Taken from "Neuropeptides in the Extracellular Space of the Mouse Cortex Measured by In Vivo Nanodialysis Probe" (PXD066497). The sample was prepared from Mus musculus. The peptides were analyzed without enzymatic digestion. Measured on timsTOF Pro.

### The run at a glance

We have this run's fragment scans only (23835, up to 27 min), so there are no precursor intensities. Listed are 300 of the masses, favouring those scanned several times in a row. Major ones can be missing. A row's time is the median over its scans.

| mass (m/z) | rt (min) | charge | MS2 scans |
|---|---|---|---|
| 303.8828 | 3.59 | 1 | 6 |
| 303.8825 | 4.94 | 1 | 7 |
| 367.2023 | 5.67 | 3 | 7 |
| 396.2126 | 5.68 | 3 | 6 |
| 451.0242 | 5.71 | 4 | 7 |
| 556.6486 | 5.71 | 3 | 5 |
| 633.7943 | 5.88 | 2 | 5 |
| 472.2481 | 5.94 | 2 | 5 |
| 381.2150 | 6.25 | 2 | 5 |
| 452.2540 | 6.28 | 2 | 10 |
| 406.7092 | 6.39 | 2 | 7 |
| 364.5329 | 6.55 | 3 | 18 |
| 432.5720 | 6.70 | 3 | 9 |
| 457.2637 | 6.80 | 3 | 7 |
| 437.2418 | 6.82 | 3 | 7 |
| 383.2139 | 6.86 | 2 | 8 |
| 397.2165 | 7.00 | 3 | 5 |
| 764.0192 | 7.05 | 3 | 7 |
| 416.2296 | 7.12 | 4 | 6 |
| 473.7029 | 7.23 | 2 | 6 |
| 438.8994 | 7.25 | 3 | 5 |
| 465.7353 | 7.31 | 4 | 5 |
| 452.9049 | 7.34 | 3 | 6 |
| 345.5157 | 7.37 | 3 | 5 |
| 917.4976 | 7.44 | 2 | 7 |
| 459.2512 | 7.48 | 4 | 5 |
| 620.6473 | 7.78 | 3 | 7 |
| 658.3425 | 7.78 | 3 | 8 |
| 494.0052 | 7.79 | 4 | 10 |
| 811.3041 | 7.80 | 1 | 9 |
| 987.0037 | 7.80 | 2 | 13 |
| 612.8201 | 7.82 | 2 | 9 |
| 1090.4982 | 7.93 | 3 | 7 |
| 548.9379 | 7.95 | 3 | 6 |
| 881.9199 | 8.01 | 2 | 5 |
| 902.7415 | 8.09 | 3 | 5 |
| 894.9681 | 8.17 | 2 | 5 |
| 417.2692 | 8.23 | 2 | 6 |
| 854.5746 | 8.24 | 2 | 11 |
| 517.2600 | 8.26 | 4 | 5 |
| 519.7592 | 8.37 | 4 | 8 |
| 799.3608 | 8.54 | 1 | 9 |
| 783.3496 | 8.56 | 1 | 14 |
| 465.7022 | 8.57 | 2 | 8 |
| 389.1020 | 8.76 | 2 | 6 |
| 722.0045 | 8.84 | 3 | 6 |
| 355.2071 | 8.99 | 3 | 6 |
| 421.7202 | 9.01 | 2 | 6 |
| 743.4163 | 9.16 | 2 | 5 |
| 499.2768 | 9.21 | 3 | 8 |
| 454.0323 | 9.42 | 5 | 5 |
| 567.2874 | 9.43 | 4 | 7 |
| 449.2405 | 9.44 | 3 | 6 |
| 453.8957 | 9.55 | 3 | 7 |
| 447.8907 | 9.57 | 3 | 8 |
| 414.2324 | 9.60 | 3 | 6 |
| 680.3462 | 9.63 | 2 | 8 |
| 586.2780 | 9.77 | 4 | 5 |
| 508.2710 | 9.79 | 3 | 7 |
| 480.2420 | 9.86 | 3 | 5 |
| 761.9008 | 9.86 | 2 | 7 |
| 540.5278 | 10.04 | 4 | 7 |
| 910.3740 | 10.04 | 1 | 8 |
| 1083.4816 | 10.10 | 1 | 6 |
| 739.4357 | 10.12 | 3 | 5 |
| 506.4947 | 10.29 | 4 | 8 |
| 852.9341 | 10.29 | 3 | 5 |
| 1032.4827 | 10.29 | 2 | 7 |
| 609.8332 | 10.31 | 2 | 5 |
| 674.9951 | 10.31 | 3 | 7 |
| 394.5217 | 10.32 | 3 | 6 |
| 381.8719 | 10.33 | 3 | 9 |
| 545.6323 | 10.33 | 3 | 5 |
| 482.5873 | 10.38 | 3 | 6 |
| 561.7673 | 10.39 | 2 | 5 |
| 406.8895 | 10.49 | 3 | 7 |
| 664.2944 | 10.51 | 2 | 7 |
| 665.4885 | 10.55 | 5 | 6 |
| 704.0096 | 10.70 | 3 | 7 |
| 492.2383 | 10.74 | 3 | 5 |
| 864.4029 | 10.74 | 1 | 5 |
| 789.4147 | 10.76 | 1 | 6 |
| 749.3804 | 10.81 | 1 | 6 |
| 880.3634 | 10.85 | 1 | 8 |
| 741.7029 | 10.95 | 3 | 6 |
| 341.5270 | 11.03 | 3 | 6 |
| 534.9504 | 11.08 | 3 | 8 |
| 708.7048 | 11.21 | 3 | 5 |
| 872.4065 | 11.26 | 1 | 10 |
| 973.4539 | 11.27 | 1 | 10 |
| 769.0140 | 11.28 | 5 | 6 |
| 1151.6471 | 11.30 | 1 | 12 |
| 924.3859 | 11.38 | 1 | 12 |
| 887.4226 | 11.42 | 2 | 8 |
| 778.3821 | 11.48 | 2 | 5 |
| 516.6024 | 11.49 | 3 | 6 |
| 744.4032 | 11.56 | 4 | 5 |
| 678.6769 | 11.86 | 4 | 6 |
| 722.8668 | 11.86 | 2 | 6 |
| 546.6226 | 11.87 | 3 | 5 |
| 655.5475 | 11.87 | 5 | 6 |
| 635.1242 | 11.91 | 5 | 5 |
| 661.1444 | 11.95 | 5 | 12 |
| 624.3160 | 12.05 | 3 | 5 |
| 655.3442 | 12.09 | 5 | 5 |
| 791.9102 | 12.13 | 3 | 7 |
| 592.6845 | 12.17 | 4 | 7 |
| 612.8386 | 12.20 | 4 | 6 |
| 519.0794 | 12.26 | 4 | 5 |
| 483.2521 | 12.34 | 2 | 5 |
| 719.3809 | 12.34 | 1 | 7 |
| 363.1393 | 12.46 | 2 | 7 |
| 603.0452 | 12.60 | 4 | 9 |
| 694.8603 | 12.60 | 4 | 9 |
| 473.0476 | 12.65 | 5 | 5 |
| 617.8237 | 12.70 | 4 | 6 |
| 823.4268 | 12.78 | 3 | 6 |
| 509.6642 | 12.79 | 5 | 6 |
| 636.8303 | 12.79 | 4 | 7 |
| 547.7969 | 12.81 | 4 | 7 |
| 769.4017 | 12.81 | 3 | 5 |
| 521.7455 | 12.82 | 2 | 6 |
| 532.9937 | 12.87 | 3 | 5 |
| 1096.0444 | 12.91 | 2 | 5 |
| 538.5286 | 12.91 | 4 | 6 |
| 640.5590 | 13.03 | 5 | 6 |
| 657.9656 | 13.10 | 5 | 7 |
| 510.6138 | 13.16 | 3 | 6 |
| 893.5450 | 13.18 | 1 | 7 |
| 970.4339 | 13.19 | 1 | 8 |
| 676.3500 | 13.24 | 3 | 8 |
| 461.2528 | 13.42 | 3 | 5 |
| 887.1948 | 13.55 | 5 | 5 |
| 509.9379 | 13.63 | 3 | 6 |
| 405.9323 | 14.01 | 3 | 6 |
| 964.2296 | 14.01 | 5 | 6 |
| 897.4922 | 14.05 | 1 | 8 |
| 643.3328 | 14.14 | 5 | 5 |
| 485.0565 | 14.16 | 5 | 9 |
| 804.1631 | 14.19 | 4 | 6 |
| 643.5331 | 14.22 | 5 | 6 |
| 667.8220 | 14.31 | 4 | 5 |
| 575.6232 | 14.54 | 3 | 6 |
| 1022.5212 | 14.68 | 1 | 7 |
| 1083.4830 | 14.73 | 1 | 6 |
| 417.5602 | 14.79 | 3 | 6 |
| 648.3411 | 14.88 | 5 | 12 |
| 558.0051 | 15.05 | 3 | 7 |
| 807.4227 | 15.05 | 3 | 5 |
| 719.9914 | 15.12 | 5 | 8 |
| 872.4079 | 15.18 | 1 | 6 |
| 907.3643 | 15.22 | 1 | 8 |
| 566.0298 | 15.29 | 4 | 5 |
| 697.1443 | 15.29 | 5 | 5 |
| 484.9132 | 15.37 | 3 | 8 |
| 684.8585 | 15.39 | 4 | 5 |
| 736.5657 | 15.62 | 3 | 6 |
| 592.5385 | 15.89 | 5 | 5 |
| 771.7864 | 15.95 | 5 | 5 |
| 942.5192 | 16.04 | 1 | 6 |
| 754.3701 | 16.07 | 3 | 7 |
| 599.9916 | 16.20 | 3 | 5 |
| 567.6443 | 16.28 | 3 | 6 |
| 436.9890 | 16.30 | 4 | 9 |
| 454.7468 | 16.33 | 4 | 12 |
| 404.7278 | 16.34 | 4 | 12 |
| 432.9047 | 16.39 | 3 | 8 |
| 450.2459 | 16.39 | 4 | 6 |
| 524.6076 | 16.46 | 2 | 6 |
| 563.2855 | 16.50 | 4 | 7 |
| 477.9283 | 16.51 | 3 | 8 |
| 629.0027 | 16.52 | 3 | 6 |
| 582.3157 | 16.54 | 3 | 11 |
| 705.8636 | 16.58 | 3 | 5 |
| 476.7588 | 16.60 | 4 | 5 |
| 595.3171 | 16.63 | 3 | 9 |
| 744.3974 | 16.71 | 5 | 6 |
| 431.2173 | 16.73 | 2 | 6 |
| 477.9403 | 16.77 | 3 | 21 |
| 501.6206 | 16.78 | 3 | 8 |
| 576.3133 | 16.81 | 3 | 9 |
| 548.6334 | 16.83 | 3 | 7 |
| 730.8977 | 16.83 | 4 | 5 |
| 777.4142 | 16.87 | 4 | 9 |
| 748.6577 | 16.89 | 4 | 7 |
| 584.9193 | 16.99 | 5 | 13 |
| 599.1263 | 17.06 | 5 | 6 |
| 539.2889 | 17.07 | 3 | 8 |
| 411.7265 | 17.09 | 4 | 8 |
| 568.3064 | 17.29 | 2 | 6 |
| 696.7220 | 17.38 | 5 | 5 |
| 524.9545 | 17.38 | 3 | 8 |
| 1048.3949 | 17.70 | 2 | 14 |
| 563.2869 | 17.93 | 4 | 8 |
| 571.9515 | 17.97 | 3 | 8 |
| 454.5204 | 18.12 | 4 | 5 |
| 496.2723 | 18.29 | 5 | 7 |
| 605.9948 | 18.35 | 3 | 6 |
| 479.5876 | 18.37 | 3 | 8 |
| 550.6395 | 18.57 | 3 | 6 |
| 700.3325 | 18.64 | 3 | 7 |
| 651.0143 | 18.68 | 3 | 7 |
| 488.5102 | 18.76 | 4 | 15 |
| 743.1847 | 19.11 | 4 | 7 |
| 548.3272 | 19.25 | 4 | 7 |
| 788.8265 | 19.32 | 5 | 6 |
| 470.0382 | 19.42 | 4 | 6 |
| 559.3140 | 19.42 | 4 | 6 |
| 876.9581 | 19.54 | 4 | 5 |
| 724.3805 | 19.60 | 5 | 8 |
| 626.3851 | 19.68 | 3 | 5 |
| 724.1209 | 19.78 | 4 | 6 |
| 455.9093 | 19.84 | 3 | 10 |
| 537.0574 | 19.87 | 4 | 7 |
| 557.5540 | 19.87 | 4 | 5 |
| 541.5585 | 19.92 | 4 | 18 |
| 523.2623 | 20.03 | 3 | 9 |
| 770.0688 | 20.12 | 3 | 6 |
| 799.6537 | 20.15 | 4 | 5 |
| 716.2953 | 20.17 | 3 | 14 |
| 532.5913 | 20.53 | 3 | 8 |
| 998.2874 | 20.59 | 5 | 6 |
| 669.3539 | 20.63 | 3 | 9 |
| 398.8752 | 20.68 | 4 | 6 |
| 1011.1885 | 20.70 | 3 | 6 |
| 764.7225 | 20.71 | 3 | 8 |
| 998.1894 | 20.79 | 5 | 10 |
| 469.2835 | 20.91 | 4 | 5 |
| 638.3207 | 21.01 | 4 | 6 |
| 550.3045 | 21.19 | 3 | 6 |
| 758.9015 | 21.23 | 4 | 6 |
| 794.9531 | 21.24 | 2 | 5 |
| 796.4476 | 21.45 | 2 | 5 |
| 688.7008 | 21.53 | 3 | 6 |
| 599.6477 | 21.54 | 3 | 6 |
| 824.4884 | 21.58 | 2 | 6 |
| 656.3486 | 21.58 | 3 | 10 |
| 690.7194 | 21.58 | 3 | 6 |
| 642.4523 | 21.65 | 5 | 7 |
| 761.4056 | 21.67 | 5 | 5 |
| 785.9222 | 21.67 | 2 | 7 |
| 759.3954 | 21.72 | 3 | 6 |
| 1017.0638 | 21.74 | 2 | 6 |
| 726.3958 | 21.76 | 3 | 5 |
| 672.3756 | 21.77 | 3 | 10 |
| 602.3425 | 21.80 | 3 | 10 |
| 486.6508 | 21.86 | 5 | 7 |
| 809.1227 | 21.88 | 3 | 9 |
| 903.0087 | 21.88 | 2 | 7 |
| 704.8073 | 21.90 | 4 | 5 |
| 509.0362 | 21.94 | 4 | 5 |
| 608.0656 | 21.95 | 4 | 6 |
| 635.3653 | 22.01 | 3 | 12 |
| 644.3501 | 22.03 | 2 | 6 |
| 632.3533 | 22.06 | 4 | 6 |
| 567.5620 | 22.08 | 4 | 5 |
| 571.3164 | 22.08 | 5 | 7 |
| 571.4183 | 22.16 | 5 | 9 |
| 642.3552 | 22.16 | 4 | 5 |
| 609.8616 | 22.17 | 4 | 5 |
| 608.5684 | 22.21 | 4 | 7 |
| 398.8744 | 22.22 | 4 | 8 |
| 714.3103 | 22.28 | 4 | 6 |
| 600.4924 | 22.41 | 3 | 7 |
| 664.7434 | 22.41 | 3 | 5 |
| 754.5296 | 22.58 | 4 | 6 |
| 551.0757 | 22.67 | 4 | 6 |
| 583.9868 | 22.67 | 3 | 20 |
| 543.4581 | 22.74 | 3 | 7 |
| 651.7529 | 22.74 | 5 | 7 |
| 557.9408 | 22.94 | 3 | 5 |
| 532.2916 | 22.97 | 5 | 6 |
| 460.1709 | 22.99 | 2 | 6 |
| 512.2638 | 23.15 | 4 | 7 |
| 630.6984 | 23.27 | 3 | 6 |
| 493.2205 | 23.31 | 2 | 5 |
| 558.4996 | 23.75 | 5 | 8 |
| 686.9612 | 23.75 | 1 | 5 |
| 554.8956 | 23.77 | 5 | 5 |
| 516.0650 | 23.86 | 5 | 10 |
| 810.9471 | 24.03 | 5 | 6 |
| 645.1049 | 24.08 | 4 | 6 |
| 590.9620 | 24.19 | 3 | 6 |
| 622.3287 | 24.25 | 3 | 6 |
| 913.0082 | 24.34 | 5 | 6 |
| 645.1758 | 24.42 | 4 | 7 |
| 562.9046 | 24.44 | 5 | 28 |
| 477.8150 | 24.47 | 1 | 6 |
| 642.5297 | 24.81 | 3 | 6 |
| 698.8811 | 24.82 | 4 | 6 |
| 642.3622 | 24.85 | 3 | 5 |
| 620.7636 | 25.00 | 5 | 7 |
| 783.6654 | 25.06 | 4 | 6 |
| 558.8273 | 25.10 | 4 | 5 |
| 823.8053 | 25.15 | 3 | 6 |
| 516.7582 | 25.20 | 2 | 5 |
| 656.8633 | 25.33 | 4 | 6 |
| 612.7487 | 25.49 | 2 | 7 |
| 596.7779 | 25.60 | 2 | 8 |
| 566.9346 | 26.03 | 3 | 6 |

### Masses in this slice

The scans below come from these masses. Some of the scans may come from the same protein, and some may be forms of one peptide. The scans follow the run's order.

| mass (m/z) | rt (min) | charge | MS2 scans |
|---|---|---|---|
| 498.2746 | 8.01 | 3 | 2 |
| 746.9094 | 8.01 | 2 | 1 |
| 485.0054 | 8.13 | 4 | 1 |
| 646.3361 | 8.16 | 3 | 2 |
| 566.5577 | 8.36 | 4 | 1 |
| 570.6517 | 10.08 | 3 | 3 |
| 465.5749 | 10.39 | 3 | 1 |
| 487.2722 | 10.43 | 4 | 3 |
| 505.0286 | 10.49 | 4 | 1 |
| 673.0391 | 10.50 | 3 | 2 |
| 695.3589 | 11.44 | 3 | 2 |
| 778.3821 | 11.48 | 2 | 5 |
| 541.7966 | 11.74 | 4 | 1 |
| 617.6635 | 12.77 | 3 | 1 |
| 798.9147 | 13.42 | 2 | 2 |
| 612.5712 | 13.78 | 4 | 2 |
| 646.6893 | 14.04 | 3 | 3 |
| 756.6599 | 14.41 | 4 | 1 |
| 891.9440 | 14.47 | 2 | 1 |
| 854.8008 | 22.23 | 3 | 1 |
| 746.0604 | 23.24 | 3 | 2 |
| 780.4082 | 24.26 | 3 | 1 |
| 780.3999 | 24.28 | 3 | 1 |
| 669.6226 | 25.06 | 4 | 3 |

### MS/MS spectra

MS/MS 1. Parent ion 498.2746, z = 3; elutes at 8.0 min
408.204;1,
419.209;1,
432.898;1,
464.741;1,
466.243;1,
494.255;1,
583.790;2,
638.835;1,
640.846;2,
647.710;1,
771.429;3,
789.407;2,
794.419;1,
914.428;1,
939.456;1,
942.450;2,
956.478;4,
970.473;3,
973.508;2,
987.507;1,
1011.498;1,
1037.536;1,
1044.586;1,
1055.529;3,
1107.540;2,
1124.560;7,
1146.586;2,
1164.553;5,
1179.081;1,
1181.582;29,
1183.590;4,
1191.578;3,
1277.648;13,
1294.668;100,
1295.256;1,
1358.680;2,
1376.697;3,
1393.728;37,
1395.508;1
Peak labels:
  771.429 y6
  987.507 y8
  494.255 y8 2+
  1124.560 y9
  1181.582 y10
  1294.668 y11
  1393.728 y12
  970.473 y8-NH3
  1107.540 y9-NH3
  1164.553 y10-NH3
  1277.648 y11-NH3
  638.835 y11-H2O 2+
  1376.697 y12-NH3
Suggested sequence: VVLGHSERRHVFG
Match confidence: very high, 99%
Protein: Triosephosphate isomerase (Tpi1, P17751)

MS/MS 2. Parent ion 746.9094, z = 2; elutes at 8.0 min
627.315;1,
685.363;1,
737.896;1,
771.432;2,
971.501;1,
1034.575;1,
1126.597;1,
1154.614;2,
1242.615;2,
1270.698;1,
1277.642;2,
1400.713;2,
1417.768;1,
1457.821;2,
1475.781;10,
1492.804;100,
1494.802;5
Peak labels:
  771.432 y6
  1034.575 b9
  1270.698 b11
  1417.768 b12
  1277.642 y11-NH3
  1154.614 b10-NH3
  737.896 prec-H2O 2+
  1492.804 prec
Suggested sequence: VVLGHSERRHVFG
Match confidence: high, 90%
Protein: Triosephosphate isomerase (Tpi1, P17751)

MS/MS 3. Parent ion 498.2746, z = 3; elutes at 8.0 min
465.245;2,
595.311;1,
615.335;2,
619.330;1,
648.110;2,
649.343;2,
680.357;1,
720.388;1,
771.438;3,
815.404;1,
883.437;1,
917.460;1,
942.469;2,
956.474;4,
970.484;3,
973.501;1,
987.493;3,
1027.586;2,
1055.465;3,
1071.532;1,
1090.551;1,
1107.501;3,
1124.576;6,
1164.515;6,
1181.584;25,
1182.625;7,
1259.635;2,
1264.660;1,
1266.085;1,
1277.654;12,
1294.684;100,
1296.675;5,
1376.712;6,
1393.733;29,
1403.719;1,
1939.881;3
The same precursor as scan 1 and at about the same time. Recurring here: scan 1's y6, y8, y9, y10, y11 and y12.
Peak labels:
  615.335 y5
  771.438 y6
  987.493 y8
  1124.576 y9
  1181.584 y10
  1294.684 y11
  1393.733 y12
  883.437 y7-NH3
  970.484 y8-NH3
  1277.654 y11-NH3
  1376.712 y12-NH3
Suggested sequence: VVLGHSERRHVFG
Match confidence: very high, 99%
Protein: Triosephosphate isomerase (Tpi1, P17751)

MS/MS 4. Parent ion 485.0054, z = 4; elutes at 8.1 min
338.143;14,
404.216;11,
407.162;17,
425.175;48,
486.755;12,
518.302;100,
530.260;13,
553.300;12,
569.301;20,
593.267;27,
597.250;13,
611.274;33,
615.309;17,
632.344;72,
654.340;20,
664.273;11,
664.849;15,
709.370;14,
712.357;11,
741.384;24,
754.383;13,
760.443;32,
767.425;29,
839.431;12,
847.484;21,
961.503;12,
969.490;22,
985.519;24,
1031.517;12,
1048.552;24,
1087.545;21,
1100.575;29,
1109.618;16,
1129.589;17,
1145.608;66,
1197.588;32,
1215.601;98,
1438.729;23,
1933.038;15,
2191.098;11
Peak labels:
  518.302 y4
  632.344 y5
  760.443 y6
  847.484 y7
  961.503 y8
  1048.552 y9
  1145.608 y10
  338.143 b3
  425.175 b4
  593.267 b6
  1031.517 y9-NH3
  407.162 b4-H2O
Suggested sequence: [+42.0106]-SHASPAAKPSNSKNPRVF
Match confidence: very high, 99%
Protein: Peptidyl-prolyl cis-trans isomerase D (Ppid, Q9CR16)

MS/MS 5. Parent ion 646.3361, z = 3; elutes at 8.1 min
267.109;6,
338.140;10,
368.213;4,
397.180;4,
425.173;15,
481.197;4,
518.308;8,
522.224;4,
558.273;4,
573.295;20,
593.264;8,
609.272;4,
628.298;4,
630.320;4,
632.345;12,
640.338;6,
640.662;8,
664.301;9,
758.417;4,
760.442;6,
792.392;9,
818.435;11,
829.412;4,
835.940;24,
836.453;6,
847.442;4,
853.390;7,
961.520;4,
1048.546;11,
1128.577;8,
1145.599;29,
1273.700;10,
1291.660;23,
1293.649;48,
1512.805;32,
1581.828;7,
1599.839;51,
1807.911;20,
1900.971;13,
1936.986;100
The same neutral mass as scan 4, in a different charge state and at about the same time. Shared peaks include scan 4's b4, b6, y4, y5, y6, y8, y9 and y10.
Peak labels:
  518.308 y4
  632.345 y5
  760.442 y6
  961.520 y8
  1048.546 y9
  1145.599 y10
  573.295 y10 2+
  1273.700 y11
  1512.805 y14
  1599.839 y15
  835.940 y16 2+
  1807.911 y17
  267.109 b2
  338.140 b3
  425.173 b4
  522.224 b5
  593.264 b6
  664.301 b7
  792.392 b8
  1128.577 y10-NH3
  1581.828 y15-H2O
  397.180 a4
  640.338 prec-H2O 3+
  640.662 prec-NH3 3+
  1936.986 prec
  628.298 int. PSNSKN
Suggested sequence: [+42.0106]-SHASPAAKPSNSKNPRVF
Match confidence: very high, 99%
Protein: Peptidyl-prolyl cis-trans isomerase D (Ppid, Q9CR16)

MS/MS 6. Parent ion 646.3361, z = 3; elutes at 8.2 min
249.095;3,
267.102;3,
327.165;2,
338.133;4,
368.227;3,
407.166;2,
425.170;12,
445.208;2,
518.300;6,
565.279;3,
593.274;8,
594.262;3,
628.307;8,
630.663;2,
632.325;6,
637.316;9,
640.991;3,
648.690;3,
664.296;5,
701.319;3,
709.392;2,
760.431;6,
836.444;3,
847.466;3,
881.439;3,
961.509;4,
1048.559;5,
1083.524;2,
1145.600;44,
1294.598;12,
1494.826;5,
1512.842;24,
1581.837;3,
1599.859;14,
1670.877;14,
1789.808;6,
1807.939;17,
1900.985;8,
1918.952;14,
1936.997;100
Same precursor as scan 5 and at about the same time. Recurring here: scan 5's b7, y4, y6, y8, y9, y10, y15 and y17.
Peak labels:
  518.300 y4
  760.431 y6
  847.466 y7
  961.509 y8
  1048.559 y9
  1145.600 y10
  1512.842 y14
  1599.859 y15
  1670.877 y16
  1807.939 y17
  267.102 b2
  425.170 b4
  593.274 b6
  664.296 b7
  1494.826 y14-H2O
  1581.837 y15-H2O
  249.095 b2-H2O
  407.166 b4-H2O
  327.165 int. ASPA
  368.227 int. PAAK
Suggested sequence: [+42.0106]-SHASPAAKPSNSKNPRVF
Match confidence: very high, 99%
Protein: Peptidyl-prolyl cis-trans isomerase D (Ppid, Q9CR16)

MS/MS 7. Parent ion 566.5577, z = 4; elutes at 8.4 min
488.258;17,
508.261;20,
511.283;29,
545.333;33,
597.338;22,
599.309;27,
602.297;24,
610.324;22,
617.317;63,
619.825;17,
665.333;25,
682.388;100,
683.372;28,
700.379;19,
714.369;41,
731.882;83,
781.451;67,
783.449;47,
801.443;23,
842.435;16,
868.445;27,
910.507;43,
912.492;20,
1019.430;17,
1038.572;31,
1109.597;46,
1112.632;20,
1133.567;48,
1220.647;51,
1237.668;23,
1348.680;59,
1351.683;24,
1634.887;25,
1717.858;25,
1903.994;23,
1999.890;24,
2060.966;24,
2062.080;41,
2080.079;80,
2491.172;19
Peak labels:
  545.333 y4
  682.388 y5
  781.451 y6
  910.507 y7
  1038.572 y8
  1109.597 y9
  1237.668 y10
  683.372 y11 2+
  731.882 y12 2+
  488.258 y12 3+
  1634.887 y14
  868.445 y15 2+
  801.443 b9
  1220.647 y10-NH3
  610.324 y10-H2O 2+
  1348.680 y11-NH3
  1717.858 y15-H2O
  1903.994 y17-NH3
  2062.080 y19-NH3
  511.283 b6-NH3
  783.449 b9-H2O
Suggested sequence: AIGTGKTATPQQAQEVHEKLR
Match confidence: very high, 99%
Protein: Triosephosphate isomerase (Tpi1, P17751)

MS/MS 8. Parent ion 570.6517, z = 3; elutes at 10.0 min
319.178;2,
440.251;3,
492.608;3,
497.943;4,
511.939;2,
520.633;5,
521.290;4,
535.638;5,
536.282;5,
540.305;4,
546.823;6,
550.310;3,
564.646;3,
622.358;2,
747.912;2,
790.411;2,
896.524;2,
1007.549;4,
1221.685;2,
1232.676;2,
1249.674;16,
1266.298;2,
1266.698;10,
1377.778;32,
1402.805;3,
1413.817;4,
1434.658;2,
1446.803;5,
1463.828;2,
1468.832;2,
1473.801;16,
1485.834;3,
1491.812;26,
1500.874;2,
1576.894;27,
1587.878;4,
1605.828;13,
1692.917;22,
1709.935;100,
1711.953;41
Peak labels:
  1266.698 y11
  440.251 b7 2+
  1007.549 b8
  1249.674 b10
  1377.778 b11
  1491.812 b12
  540.305 b4-NH3
  319.178 b5-NH3 2+
  1473.801 b12-H2O
  1587.878 b13-NH3
  1221.685 a10
  564.646 prec-H2O 3+
  1709.935 prec
Suggested sequence: MRRLPPQQIEKNLS
Match confidence: high, 90%
Protein: F-actin-capping protein subunit beta (Capzb, P47757)

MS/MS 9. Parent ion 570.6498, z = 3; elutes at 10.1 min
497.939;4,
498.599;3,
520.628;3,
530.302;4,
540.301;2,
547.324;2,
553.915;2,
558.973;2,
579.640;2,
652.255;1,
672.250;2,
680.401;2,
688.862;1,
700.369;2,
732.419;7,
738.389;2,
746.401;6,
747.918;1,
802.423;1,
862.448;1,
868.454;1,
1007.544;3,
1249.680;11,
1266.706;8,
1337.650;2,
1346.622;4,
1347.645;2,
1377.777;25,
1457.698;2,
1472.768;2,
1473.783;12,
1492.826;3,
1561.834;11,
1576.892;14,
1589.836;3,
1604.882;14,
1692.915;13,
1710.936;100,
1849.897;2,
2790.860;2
Same precursor as scan 8 and at about the same time. Recurring here: that scan's b8, b10, b11 and y11.
Peak labels:
  1266.706 y11
  1007.544 b8
  1249.680 b10
  1377.777 b11
  746.401 b12 2+
  1604.882 b13
  540.301 b4-NH3
  862.448 b7-NH3
  680.401 b11-H2O 2+
  1473.783 b12-H2O
  1576.892 a13
Suggested sequence: MRRLPPQQIEKNLS
Match confidence: high, 90%
Protein: F-actin-capping protein subunit beta (Capzb, P47757)

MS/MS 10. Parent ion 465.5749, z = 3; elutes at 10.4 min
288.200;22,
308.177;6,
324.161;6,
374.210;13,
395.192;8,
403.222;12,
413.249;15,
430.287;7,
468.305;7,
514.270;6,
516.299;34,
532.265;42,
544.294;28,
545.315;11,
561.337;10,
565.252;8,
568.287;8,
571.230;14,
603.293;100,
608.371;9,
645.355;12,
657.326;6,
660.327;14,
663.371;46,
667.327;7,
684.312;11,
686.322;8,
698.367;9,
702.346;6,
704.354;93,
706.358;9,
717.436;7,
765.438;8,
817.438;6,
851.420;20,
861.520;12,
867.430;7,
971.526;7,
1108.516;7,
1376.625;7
Peak labels:
  288.200 y2
  403.222 y3
  532.265 y4
  603.293 y5
  704.354 y6
  851.420 y7
  413.249 b4
  544.294 b5
  514.270 y4-H2O
  516.299 a5
Suggested sequence: RAKGMFTAEDLR
Match confidence: high, 90%
Protein: V-type proton ATPase subunit F (Atp6v1f, Q9D1K2)

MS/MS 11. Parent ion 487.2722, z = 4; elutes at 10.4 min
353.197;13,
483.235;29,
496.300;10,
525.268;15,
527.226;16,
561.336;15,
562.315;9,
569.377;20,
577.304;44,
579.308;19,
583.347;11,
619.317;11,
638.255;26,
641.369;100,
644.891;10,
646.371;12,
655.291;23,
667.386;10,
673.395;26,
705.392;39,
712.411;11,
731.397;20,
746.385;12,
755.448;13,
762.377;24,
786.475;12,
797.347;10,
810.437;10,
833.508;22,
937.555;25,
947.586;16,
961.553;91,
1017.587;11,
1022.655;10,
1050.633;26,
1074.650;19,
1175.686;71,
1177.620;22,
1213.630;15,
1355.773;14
Peak labels:
  527.226 y4
  655.291 y5
  797.347 y7
  641.369 b5
  1050.633 b9
  638.255 y5-NH3
  810.437 b15-NH3 2+
Suggested sequence: RQKLDPKIAVAAQNCYK
Match confidence: high, 90%
Protein: Triosephosphate isomerase (Tpi1, P17751)

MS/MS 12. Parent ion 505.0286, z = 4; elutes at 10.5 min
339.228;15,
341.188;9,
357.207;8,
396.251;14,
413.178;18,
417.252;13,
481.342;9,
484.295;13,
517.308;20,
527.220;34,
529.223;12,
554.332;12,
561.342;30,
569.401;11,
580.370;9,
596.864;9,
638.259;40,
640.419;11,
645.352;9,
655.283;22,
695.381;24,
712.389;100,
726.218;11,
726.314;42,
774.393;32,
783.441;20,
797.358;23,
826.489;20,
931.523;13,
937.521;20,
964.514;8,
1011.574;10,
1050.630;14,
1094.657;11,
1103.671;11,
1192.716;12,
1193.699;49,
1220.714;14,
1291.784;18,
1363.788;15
Against scan 11, this peptide measures about 71.03 Da heavier. Shared peaks include that scan's y4, y5 and y7.
Peak labels:
  413.178 y3
  527.220 y4
  655.283 y5
  726.314 y6
  797.358 y7
  484.295 b4
  1050.630 b9
  561.342 b10 2+
  1220.714 b11
  1291.784 b12
  638.259 y5-NH3
  964.514 y17-H2O 2+
  695.381 b6-NH3
  517.308 b9-NH3 2+
  1103.671 b10-H2O
Suggested sequence: ARQKLDPKIAVAAQNCYK
Match confidence: high, 90%
Protein: Triosephosphate isomerase (Tpi1, P17751)

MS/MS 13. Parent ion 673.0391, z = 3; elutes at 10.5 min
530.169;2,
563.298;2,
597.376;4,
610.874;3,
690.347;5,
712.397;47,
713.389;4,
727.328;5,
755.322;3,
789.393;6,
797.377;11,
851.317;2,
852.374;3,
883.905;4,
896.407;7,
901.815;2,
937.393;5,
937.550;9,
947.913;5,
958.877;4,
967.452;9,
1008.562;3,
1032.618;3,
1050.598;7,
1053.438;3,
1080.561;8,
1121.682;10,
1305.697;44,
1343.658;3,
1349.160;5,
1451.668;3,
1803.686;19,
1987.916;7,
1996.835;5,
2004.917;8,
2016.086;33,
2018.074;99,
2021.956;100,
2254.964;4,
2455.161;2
Peak labels:
  896.407 y8
  967.452 y9
  1080.561 y10
  1305.697 y12
  597.376 b5
  712.397 b6
  937.550 b8
  1121.682 b10
  610.874 b11 2+
  1032.618 b9-H2O
Suggested sequence: ARQKLDPKIAVAAQNCYK
Match confidence: high, 90%
Protein: Triosephosphate isomerase (Tpi1, P17751)

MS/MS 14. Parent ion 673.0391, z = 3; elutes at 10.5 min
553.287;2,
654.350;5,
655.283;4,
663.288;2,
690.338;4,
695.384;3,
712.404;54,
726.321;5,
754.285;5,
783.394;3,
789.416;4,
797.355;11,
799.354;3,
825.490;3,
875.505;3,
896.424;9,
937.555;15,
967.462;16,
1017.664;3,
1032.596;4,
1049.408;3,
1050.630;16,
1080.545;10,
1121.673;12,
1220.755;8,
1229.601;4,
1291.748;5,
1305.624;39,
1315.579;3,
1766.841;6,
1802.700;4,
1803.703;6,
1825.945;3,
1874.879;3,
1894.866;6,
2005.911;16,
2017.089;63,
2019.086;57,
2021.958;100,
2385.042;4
Same precursor as scan 13 and at about the same time. The peaks in common include scan 13's b6, b8, b10, y8, y9 and y10.
Peak labels:
  655.283 y5
  726.321 y6
  797.355 y7
  896.424 y8
  967.462 y9
  1080.545 y10
  712.404 b6
  937.555 b8
  1050.630 b9
  1121.673 b10
  695.384 b6-NH3
  2017.089 prec
Suggested sequence: ARQKLDPKIAVAAQNCYK
Match confidence: high, 90%
Protein: Triosephosphate isomerase (Tpi1, P17751)

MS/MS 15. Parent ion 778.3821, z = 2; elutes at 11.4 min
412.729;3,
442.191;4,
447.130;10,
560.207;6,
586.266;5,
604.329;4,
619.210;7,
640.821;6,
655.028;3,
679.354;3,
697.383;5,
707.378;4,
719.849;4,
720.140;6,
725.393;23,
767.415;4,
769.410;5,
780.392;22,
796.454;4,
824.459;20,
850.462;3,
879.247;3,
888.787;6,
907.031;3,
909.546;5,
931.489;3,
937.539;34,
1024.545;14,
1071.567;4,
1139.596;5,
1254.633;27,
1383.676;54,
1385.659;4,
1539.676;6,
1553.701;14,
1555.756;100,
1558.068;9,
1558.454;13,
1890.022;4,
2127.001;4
Peak labels:
  619.210 y6
  725.393 b7
  824.459 b8
  412.729 b8 2+
  937.539 b9
  1139.596 b11
  1254.633 b12
  1383.676 b13
  707.378 b7-H2O
  909.546 a9
  1555.756 prec
  447.130 int. SDDE
Suggested sequence: PTRSPSVVISDDEPG
Match confidence: high, 90%
Protein: Hypoxanthine-guanine phosphoribosyltransferase (Hprt1, P00493)

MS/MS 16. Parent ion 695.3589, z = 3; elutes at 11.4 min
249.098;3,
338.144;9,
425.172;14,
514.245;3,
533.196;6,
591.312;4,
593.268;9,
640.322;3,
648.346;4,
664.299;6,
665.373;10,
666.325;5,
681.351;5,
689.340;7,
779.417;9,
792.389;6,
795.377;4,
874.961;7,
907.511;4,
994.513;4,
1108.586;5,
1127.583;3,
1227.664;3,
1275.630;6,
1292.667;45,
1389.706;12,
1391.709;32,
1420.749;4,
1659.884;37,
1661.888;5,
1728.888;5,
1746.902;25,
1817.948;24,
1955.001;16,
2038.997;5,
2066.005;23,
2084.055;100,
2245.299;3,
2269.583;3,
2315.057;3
Compared with scan 4, this peptide measures about 147.06 Da heavier. Recurring here: scan 4's b3, b4 and b6. Moved by the same mass: scan 4's y4 to 665.373 (y5 here), y5 to 779.417 (y6 here), y6 to 907.511 (y7 here), y8 to 1108.586 (y9 here), y10 to 1292.667 (y11 here).
Peak labels:
  665.373 y5
  779.417 y6
  907.511 y7
  1108.586 y9
  1292.667 y11
  1420.749 y12
  1659.884 y15
  1746.902 y16
  1817.948 y17
  1955.001 y18
  338.144 b3
  425.172 b4
  593.268 b6
  664.299 b7
  792.389 b8
  648.346 y5-NH3
  1275.630 y11-NH3
  1728.888 y16-H2O
  249.098 b2-H2O
  689.340 prec-H2O 3+
  2084.055 prec
Suggested sequence: [+42.0106]-SHASPAAKPSNSKNPRVFF
Match confidence: very high, 99%
Protein: Peptidyl-prolyl cis-trans isomerase D (Ppid, Q9CR16)

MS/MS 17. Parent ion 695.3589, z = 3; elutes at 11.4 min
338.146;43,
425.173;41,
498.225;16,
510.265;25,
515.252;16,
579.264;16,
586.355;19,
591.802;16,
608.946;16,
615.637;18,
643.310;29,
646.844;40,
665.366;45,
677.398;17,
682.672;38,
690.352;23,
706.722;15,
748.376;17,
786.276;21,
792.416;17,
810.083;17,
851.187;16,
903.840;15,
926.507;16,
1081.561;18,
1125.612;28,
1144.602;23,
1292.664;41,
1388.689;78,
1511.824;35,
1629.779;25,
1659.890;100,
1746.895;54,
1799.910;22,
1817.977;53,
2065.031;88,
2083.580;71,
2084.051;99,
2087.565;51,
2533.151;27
Same precursor as scan 16 and at about the same time. The peaks in common include scan 16's b3, b4, y5, y11, y15, y16 and y17.
Peak labels:
  665.366 y5
  1292.664 y11
  646.844 y11 2+
  1659.890 y15
  1746.895 y16
  1817.977 y17
  338.146 b3
  425.173 b4
  1799.910 y17-H2O
  2084.051 prec
Suggested sequence: [+42.0106]-SHASPAAKPSNSKNPRVFF
Match confidence: high, 90%
Protein: Peptidyl-prolyl cis-trans isomerase D (Ppid, Q9CR16)

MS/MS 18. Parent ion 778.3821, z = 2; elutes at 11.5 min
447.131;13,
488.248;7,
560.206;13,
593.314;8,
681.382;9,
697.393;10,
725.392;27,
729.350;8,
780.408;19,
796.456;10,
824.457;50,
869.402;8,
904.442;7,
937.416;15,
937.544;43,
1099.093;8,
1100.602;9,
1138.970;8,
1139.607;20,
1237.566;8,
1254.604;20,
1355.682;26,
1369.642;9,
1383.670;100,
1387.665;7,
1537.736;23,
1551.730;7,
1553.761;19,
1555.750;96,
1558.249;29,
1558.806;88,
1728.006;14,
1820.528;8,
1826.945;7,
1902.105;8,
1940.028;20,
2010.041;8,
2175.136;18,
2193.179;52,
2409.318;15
Same precursor as scan 15 and at about the same time. Shared peaks include that scan's b7, b8, b9, b11 and b13.
Peak labels:
  725.392 b7
  824.457 b8
  937.544 b9
  1139.607 b11
  1383.670 b13
  697.393 a7
  1355.682 a13
  1555.750 prec
  447.131 int. SDDE
Suggested sequence: PTRSPSVVISDDEPG
Match confidence: high, 90%
Protein: Hypoxanthine-guanine phosphoribosyltransferase (Hprt1, P00493)

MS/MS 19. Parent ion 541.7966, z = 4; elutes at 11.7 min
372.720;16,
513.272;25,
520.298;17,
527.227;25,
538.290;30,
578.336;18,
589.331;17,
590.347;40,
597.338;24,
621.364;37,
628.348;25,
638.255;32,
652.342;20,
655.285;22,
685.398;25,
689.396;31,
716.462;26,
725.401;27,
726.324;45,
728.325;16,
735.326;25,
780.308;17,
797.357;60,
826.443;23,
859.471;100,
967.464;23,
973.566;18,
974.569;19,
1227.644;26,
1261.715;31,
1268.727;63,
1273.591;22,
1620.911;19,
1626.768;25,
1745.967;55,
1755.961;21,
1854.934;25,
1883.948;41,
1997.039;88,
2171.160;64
Relative to scan 13, the neutral mass is about 147.06 Da heavier. The peaks in common include that scan's y9. Moved by the same mass: that scan's b6 to 859.471 (b7 here), b10 to 1268.727 (b11 here).
Peak labels:
  527.227 y4
  655.285 y5
  726.324 y6
  797.357 y7
  967.464 y9
  859.471 b7
  1268.727 b11
  638.255 y5-NH3
  590.347 b10-H2O 2+
  1620.911 b15-NH3
Suggested sequence: FARQKLDPKIAVAAQNCYK
Match confidence: high, 90%
Protein: Triosephosphate isomerase (Tpi1, P17751)

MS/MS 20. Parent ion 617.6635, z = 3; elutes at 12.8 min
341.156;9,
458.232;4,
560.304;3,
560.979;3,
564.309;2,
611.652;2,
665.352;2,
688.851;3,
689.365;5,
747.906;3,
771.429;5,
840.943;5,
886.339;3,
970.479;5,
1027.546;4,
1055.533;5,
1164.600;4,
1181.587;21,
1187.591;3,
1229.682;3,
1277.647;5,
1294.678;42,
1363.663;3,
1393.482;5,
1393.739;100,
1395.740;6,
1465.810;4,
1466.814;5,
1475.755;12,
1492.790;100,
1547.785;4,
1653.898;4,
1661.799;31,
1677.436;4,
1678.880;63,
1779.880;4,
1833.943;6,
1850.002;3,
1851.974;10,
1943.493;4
Relative to scan 1, the neutral mass is about 358.17 Da heavier. Shared peaks include that scan's y6, y10, y11 and y12.
Peak labels:
  771.429 y6
  1181.587 y10
  1294.678 y11
  1393.739 y12
  1492.790 y13
  1678.880 y14
  458.232 b4
  970.479 y8-NH3
  1277.647 y11-NH3
  688.851 y12-NH3 2+
  1475.755 y13-NH3
  341.156 b3-H2O
  611.652 prec-H2O 3+
Suggested sequence: ATWVVLGHSERRHVFG
Match confidence: high, 90%
Protein: Triosephosphate isomerase (Tpi1, P17751)

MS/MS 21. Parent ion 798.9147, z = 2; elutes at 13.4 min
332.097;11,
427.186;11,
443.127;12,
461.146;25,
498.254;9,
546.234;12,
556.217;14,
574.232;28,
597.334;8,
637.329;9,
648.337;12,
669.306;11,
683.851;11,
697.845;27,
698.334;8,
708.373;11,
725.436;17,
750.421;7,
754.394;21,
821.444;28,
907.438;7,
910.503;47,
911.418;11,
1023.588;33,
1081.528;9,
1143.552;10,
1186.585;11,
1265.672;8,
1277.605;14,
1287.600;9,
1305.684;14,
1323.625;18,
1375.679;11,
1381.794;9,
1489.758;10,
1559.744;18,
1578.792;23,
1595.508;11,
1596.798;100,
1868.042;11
Peak labels:
  597.334 y6
  725.436 y7
  910.503 y9
  1023.588 y10
  461.146 b4
  574.232 b5
  1186.585 b11
  697.845 b13 2+
  754.394 b14 2+
  556.217 b5-H2O
  669.306 b6-H2O
  1489.758 b14-H2O
  546.234 a5
Suggested sequence: ESDELIGQKVSHALA
Match confidence: very high, 99%
Protein: Triosephosphate isomerase (Tpi1, P17751)

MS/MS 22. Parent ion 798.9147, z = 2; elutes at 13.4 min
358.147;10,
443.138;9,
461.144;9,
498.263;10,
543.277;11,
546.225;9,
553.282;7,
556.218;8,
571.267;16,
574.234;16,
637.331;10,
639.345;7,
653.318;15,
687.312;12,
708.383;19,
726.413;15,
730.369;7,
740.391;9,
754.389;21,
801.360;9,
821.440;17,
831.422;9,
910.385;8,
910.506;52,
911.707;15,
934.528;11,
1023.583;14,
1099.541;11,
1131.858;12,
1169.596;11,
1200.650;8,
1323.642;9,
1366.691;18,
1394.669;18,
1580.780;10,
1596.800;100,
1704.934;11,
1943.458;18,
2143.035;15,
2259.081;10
The same precursor as scan 21 and at about the same time. The peaks in common include scan 21's b4, b5, b14 2+, y9 and y10.
Peak labels:
  498.263 y5
  910.506 y9
  1023.583 y10
  461.144 b4
  574.234 b5
  687.312 b6
  1099.541 b10
  1323.642 b12
  1394.669 b13
  754.389 b14 2+
  708.383 y7-NH3
  443.138 b4-H2O
  556.218 b5-H2O
  653.318 b12-H2O 2+
  1366.691 a13
  1596.800 prec
Suggested sequence: ESDELIGQKVSHALA
Match confidence: very high, 99%
Protein: Triosephosphate isomerase (Tpi1, P17751)

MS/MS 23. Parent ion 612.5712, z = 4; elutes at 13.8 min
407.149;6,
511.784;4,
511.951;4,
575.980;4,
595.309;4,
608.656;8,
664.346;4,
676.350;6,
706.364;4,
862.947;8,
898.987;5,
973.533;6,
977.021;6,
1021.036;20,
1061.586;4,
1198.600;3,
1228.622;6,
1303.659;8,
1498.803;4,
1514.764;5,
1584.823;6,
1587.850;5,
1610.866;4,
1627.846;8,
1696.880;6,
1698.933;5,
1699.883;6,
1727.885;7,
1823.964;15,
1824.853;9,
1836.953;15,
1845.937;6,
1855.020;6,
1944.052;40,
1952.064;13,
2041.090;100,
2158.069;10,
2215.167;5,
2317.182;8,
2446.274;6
Peak labels: none made
Suggested sequence: unknown

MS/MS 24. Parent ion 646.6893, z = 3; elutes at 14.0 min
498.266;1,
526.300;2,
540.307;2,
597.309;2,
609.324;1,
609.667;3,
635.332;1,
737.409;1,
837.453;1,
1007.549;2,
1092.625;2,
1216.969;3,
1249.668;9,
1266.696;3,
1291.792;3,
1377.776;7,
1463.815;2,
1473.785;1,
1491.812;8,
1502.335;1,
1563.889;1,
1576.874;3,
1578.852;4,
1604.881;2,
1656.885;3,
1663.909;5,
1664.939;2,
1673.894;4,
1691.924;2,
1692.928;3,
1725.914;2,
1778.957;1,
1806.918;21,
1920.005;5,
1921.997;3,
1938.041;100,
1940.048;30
Relative to scan 8, the neutral mass is about 228.11 Da heavier. The peaks in common include that scan's b8, b10, b11 and b12.
Peak labels:
  1007.549 b8
  1249.668 b10
  1377.776 b11
  1491.812 b12
  1604.881 b13
  1691.924 b14
  1806.918 b15
  540.307 b4-NH3
  1473.785 b12-H2O
  737.409 b12-H2O 2+
  1673.894 b14-H2O
  837.453 b14-H2O 2+
  1463.815 a12
  1778.957 a15
  1938.041 prec
  1692.928 b14 M+1
Suggested sequence: MRRLPPQQIEKNLSDL
Match confidence: high, 90%
Protein: F-actin-capping protein subunit beta (Capzb, P47757)

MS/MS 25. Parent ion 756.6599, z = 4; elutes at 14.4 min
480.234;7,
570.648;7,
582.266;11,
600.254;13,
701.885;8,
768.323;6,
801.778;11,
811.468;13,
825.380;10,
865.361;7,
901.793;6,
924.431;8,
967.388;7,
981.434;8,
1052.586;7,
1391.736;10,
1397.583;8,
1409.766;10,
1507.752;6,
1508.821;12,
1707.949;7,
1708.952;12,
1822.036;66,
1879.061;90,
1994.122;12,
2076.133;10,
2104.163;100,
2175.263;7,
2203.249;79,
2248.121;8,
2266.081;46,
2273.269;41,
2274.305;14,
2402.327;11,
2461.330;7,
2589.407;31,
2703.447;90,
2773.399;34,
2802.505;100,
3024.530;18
Peak labels: none made
Suggested sequence: no confident match

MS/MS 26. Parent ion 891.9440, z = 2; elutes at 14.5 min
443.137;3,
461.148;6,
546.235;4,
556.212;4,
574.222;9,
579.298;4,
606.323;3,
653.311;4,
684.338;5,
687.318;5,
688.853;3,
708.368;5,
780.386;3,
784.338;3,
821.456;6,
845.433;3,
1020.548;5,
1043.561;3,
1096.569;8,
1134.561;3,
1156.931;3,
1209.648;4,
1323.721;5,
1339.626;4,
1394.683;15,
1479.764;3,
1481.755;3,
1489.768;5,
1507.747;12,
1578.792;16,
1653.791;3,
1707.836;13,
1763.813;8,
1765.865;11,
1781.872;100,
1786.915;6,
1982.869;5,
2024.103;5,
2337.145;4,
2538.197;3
Compared with scan 21, the neutral mass is about 186.06 Da heavier. Recurring here: scan 21's b4 and b5. Moved by the same mass: that scan's y9 to 1096.569 (y11 here), y10 to 1209.648 (y12 here).
Peak labels:
  684.338 y7
  1096.569 y11
  1209.648 y12
  461.148 b4
  574.222 b5
  687.318 b6
  1394.683 b13
  1507.747 b14
  1578.792 b15
  1707.836 b16
  579.298 y6-H2O
  443.137 b4-H2O
  556.212 b5-H2O
  653.311 b12-H2O 2+
  688.853 b13-H2O 2+
  1489.768 b14-H2O
  845.433 b16-H2O 2+
  546.235 a5
  1479.764 a14
Suggested sequence: ESDELIGQKVSHALAEG
Match confidence: very high, 99%
Protein: Triosephosphate isomerase (Tpi1, P17751)

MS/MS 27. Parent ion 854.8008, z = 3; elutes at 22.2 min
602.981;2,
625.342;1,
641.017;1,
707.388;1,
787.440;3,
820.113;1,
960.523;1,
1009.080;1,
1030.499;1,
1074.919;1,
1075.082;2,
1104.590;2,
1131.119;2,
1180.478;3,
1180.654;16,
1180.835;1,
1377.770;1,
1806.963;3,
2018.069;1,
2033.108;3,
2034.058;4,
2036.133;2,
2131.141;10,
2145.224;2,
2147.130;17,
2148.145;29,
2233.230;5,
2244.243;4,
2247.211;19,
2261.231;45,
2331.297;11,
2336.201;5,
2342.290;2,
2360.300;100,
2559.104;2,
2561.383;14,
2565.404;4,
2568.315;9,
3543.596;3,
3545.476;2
Peak labels:
  625.342 b10 2+
  1377.770 b11
  1806.963 b15
  960.523 b16 2+
  2033.108 b17
  2148.145 b18
  2261.231 b19
  1131.119 b19 2+
  2360.300 b20
  1180.654 b20 2+
  2342.290 b20-H2O
  2233.230 a19
Suggested sequence: MRRLPPQQIEKNLSDLIDLVPS
Match confidence: high, 90%
Protein: F-actin-capping protein subunit beta (Capzb, P47757)

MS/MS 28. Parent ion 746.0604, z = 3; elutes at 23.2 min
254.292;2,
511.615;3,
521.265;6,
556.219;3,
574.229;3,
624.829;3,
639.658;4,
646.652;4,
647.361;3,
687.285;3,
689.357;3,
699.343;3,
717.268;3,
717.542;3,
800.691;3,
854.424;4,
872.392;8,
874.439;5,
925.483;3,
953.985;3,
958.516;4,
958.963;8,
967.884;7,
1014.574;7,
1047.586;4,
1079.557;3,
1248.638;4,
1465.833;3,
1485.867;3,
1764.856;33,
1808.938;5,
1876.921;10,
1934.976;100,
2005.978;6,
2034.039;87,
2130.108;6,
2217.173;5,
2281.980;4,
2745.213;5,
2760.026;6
Peak labels:
  574.229 b5
  872.392 b8
  854.424 b16 2+
  1764.856 b17
  1934.976 b19
  2034.039 b20
  556.219 b5-H2O
  2130.108 b21-NH3
Suggested sequence: ESDELIGQKVSHALAEGLGVIA
Match confidence: high, 90%
Protein: Triosephosphate isomerase (Tpi1, P17751)

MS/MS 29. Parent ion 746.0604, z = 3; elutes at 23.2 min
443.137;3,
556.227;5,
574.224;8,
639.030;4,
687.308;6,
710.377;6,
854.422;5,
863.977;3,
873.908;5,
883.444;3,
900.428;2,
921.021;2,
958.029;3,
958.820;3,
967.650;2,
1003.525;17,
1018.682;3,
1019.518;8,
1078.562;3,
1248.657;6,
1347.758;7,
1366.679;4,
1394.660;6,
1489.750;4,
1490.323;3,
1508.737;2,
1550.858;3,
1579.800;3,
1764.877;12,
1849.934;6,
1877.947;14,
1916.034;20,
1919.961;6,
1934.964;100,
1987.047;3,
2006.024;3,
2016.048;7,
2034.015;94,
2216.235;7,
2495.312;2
The same precursor as scan 28 and at about the same time. Recurring here: scan 28's b5, b16 2+, b17, b19 and b20.
Peak labels:
  574.224 b5
  687.308 b6
  1394.660 b13
  854.422 b16 2+
  1764.877 b17
  1877.947 b18
  1934.964 b19
  2034.015 b20
  1347.758 y14-NH3
  443.137 b4-H2O
  556.227 b5-H2O
  1489.750 b14-H2O
  2016.048 b20-H2O
  1366.679 a13
  2006.024 a20
Suggested sequence: ESDELIGQKVSHALAEGLGVIA
Match confidence: high, 90%
Protein: Triosephosphate isomerase (Tpi1, P17751)

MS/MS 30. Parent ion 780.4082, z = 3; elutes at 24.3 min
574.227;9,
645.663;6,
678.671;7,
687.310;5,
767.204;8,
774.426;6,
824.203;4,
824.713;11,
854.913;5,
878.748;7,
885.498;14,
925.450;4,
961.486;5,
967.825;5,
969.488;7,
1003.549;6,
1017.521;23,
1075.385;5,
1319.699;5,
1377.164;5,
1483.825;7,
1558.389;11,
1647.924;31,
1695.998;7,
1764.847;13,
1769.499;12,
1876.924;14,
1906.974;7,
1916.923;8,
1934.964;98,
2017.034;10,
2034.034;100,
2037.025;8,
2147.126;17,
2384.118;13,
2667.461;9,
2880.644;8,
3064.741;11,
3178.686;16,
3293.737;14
Against scan 28, this peptide measures about 103.04 Da heavier. Shared peaks include that scan's b5, b17, b19 and b20.
Peak labels:
  574.227 b5
  687.310 b6
  1764.847 b17
  1934.964 b19
  2034.034 b20
  1017.521 b20 2+
  2147.126 b21
  1916.923 b19-H2O
  2017.034 b20-NH3
  1906.974 a19
Suggested sequence: ESDELIGQKVSHALAEGLGVIAC
Match confidence: moderate, 70%
Protein: Triosephosphate isomerase (Tpi1, P17751), if the peptide is right

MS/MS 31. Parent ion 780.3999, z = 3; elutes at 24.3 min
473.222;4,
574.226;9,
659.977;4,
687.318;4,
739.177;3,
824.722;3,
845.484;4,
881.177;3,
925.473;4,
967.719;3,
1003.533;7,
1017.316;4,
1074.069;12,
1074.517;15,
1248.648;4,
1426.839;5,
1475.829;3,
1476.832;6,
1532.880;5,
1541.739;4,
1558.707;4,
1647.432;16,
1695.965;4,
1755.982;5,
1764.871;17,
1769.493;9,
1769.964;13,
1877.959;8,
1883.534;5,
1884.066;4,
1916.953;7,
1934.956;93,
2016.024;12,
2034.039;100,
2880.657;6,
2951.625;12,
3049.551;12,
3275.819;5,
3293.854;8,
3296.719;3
Relative to scan 28, the neutral mass is about 103.02 Da heavier. Recurring here: that scan's b5, b17, b19 and b20.
Peak labels:
  574.226 b5
  687.318 b6
  1764.871 b17
  1877.959 b18
  1934.956 b19
  2034.039 b20
  1074.069 b21 2+
  1916.953 b19-H2O
  2016.024 b20-H2O
Suggested sequence: ESDELIGQKVSHALAEGLGVIAC
Match confidence: high, 90%
Protein: Triosephosphate isomerase (Tpi1, P17751)

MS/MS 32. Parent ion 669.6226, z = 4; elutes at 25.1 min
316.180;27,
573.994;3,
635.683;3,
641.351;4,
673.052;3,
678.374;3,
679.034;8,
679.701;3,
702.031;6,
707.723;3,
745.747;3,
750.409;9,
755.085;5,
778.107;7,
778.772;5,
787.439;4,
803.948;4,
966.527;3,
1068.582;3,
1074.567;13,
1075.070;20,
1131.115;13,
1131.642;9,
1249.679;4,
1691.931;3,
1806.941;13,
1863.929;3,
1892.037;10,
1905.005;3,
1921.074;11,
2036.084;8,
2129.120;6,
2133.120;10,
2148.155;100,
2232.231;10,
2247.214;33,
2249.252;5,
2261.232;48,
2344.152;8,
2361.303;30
Against scan 27, this peptide measures about 113.08 Da heavier. Shared peaks include that scan's b15, b18, b19 and b19 2+.
Peak labels:
  316.180 y3
  2232.231 y20
  1249.679 b10
  1691.931 b14
  1806.941 b15
  678.374 b17 3+
  2148.155 b18
  1074.567 b18 2+
  2261.232 b19
  1131.115 b19 2+
  787.439 b20 3+
  966.527 y9-H2O
  1075.070 b18 2+ M+1
Suggested sequence: MRRLPPQQIEKNLSDLIDLVPSL
Match confidence: high, 90%
Protein: F-actin-capping protein subunit beta (Capzb, P47757)

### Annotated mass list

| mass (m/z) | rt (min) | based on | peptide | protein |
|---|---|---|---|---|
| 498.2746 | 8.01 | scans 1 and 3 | VVLGHSERRHVFG | Tpi1 |
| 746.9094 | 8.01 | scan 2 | VVLGHSERRHVFG | Tpi1 |
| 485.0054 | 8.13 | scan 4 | [+42.0106]-SHASPAAKPSNSKNPRVF | Ppid |
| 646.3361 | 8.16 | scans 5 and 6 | [+42.0106]-SHASPAAKPSNSKNPRVF | Ppid |
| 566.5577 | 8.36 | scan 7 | AIGTGKTATPQQAQEVHEKLR | Tpi1 |
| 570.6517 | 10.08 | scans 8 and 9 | MRRLPPQQIEKNLS | Capzb |
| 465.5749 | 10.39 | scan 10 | RAKGMFTAEDLR | Atp6v1f |
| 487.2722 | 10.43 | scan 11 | RQKLDPKIAVAAQNCYK | Tpi1 |
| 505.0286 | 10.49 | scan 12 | ARQKLDPKIAVAAQNCYK | Tpi1 |
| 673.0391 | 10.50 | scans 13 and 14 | ARQKLDPKIAVAAQNCYK | Tpi1 |
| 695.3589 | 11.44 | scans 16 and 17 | [+42.0106]-SHASPAAKPSNSKNPRVFF | Ppid |
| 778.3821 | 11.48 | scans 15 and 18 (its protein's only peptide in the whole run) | PTRSPSVVISDDEPG | Hprt1 (rests on one peptide) |
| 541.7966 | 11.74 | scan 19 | FARQKLDPKIAVAAQNCYK | Tpi1 |
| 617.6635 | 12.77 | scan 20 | ATWVVLGHSERRHVFG | Tpi1 |
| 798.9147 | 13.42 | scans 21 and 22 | ESDELIGQKVSHALA | Tpi1 |
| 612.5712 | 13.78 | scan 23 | unknown | - |
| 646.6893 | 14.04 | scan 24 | MRRLPPQQIEKNLSDL | Capzb |
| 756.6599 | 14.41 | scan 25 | unknown | - |
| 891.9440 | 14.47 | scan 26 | ESDELIGQKVSHALAEG | Tpi1 |
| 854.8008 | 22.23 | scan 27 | MRRLPPQQIEKNLSDLIDLVPS | Capzb |
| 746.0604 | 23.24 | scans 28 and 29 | ESDELIGQKVSHALAEGLGVIA | Tpi1 |
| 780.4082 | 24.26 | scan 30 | ESDELIGQKVSHALAEGLGVIAC (uncertain) | Tpi1, if the peptide is right |
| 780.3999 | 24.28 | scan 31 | ESDELIGQKVSHALAEGLGVIAC | Tpi1 |
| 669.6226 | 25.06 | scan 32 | MRRLPPQQIEKNLSDLIDLVPSL | Capzb |

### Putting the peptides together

- Scans 1, 2, 3, 7, 11, 12, 13, 14, 19, 20, 21, 22, 26, 28, 29 and 31: 10 peptides of Triosephosphate isomerase (Tpi1, P17751). These scans cover residues 51-69, 89-127 and 170-190 of its 249 residues. Scan 30 may belong here too.
- Scans 4, 5, 6, 16 and 17: 2 peptides of Peptidyl-prolyl cis-trans isomerase D (Ppid, Q9CR16). These scans cover residues 2-20 of its 370 residues.
- Scans 8, 9, 24, 27 and 32: 4 peptides of F-actin-capping protein subunit beta (Capzb, P47757). These scans cover residues 13-35 of its 277 residues.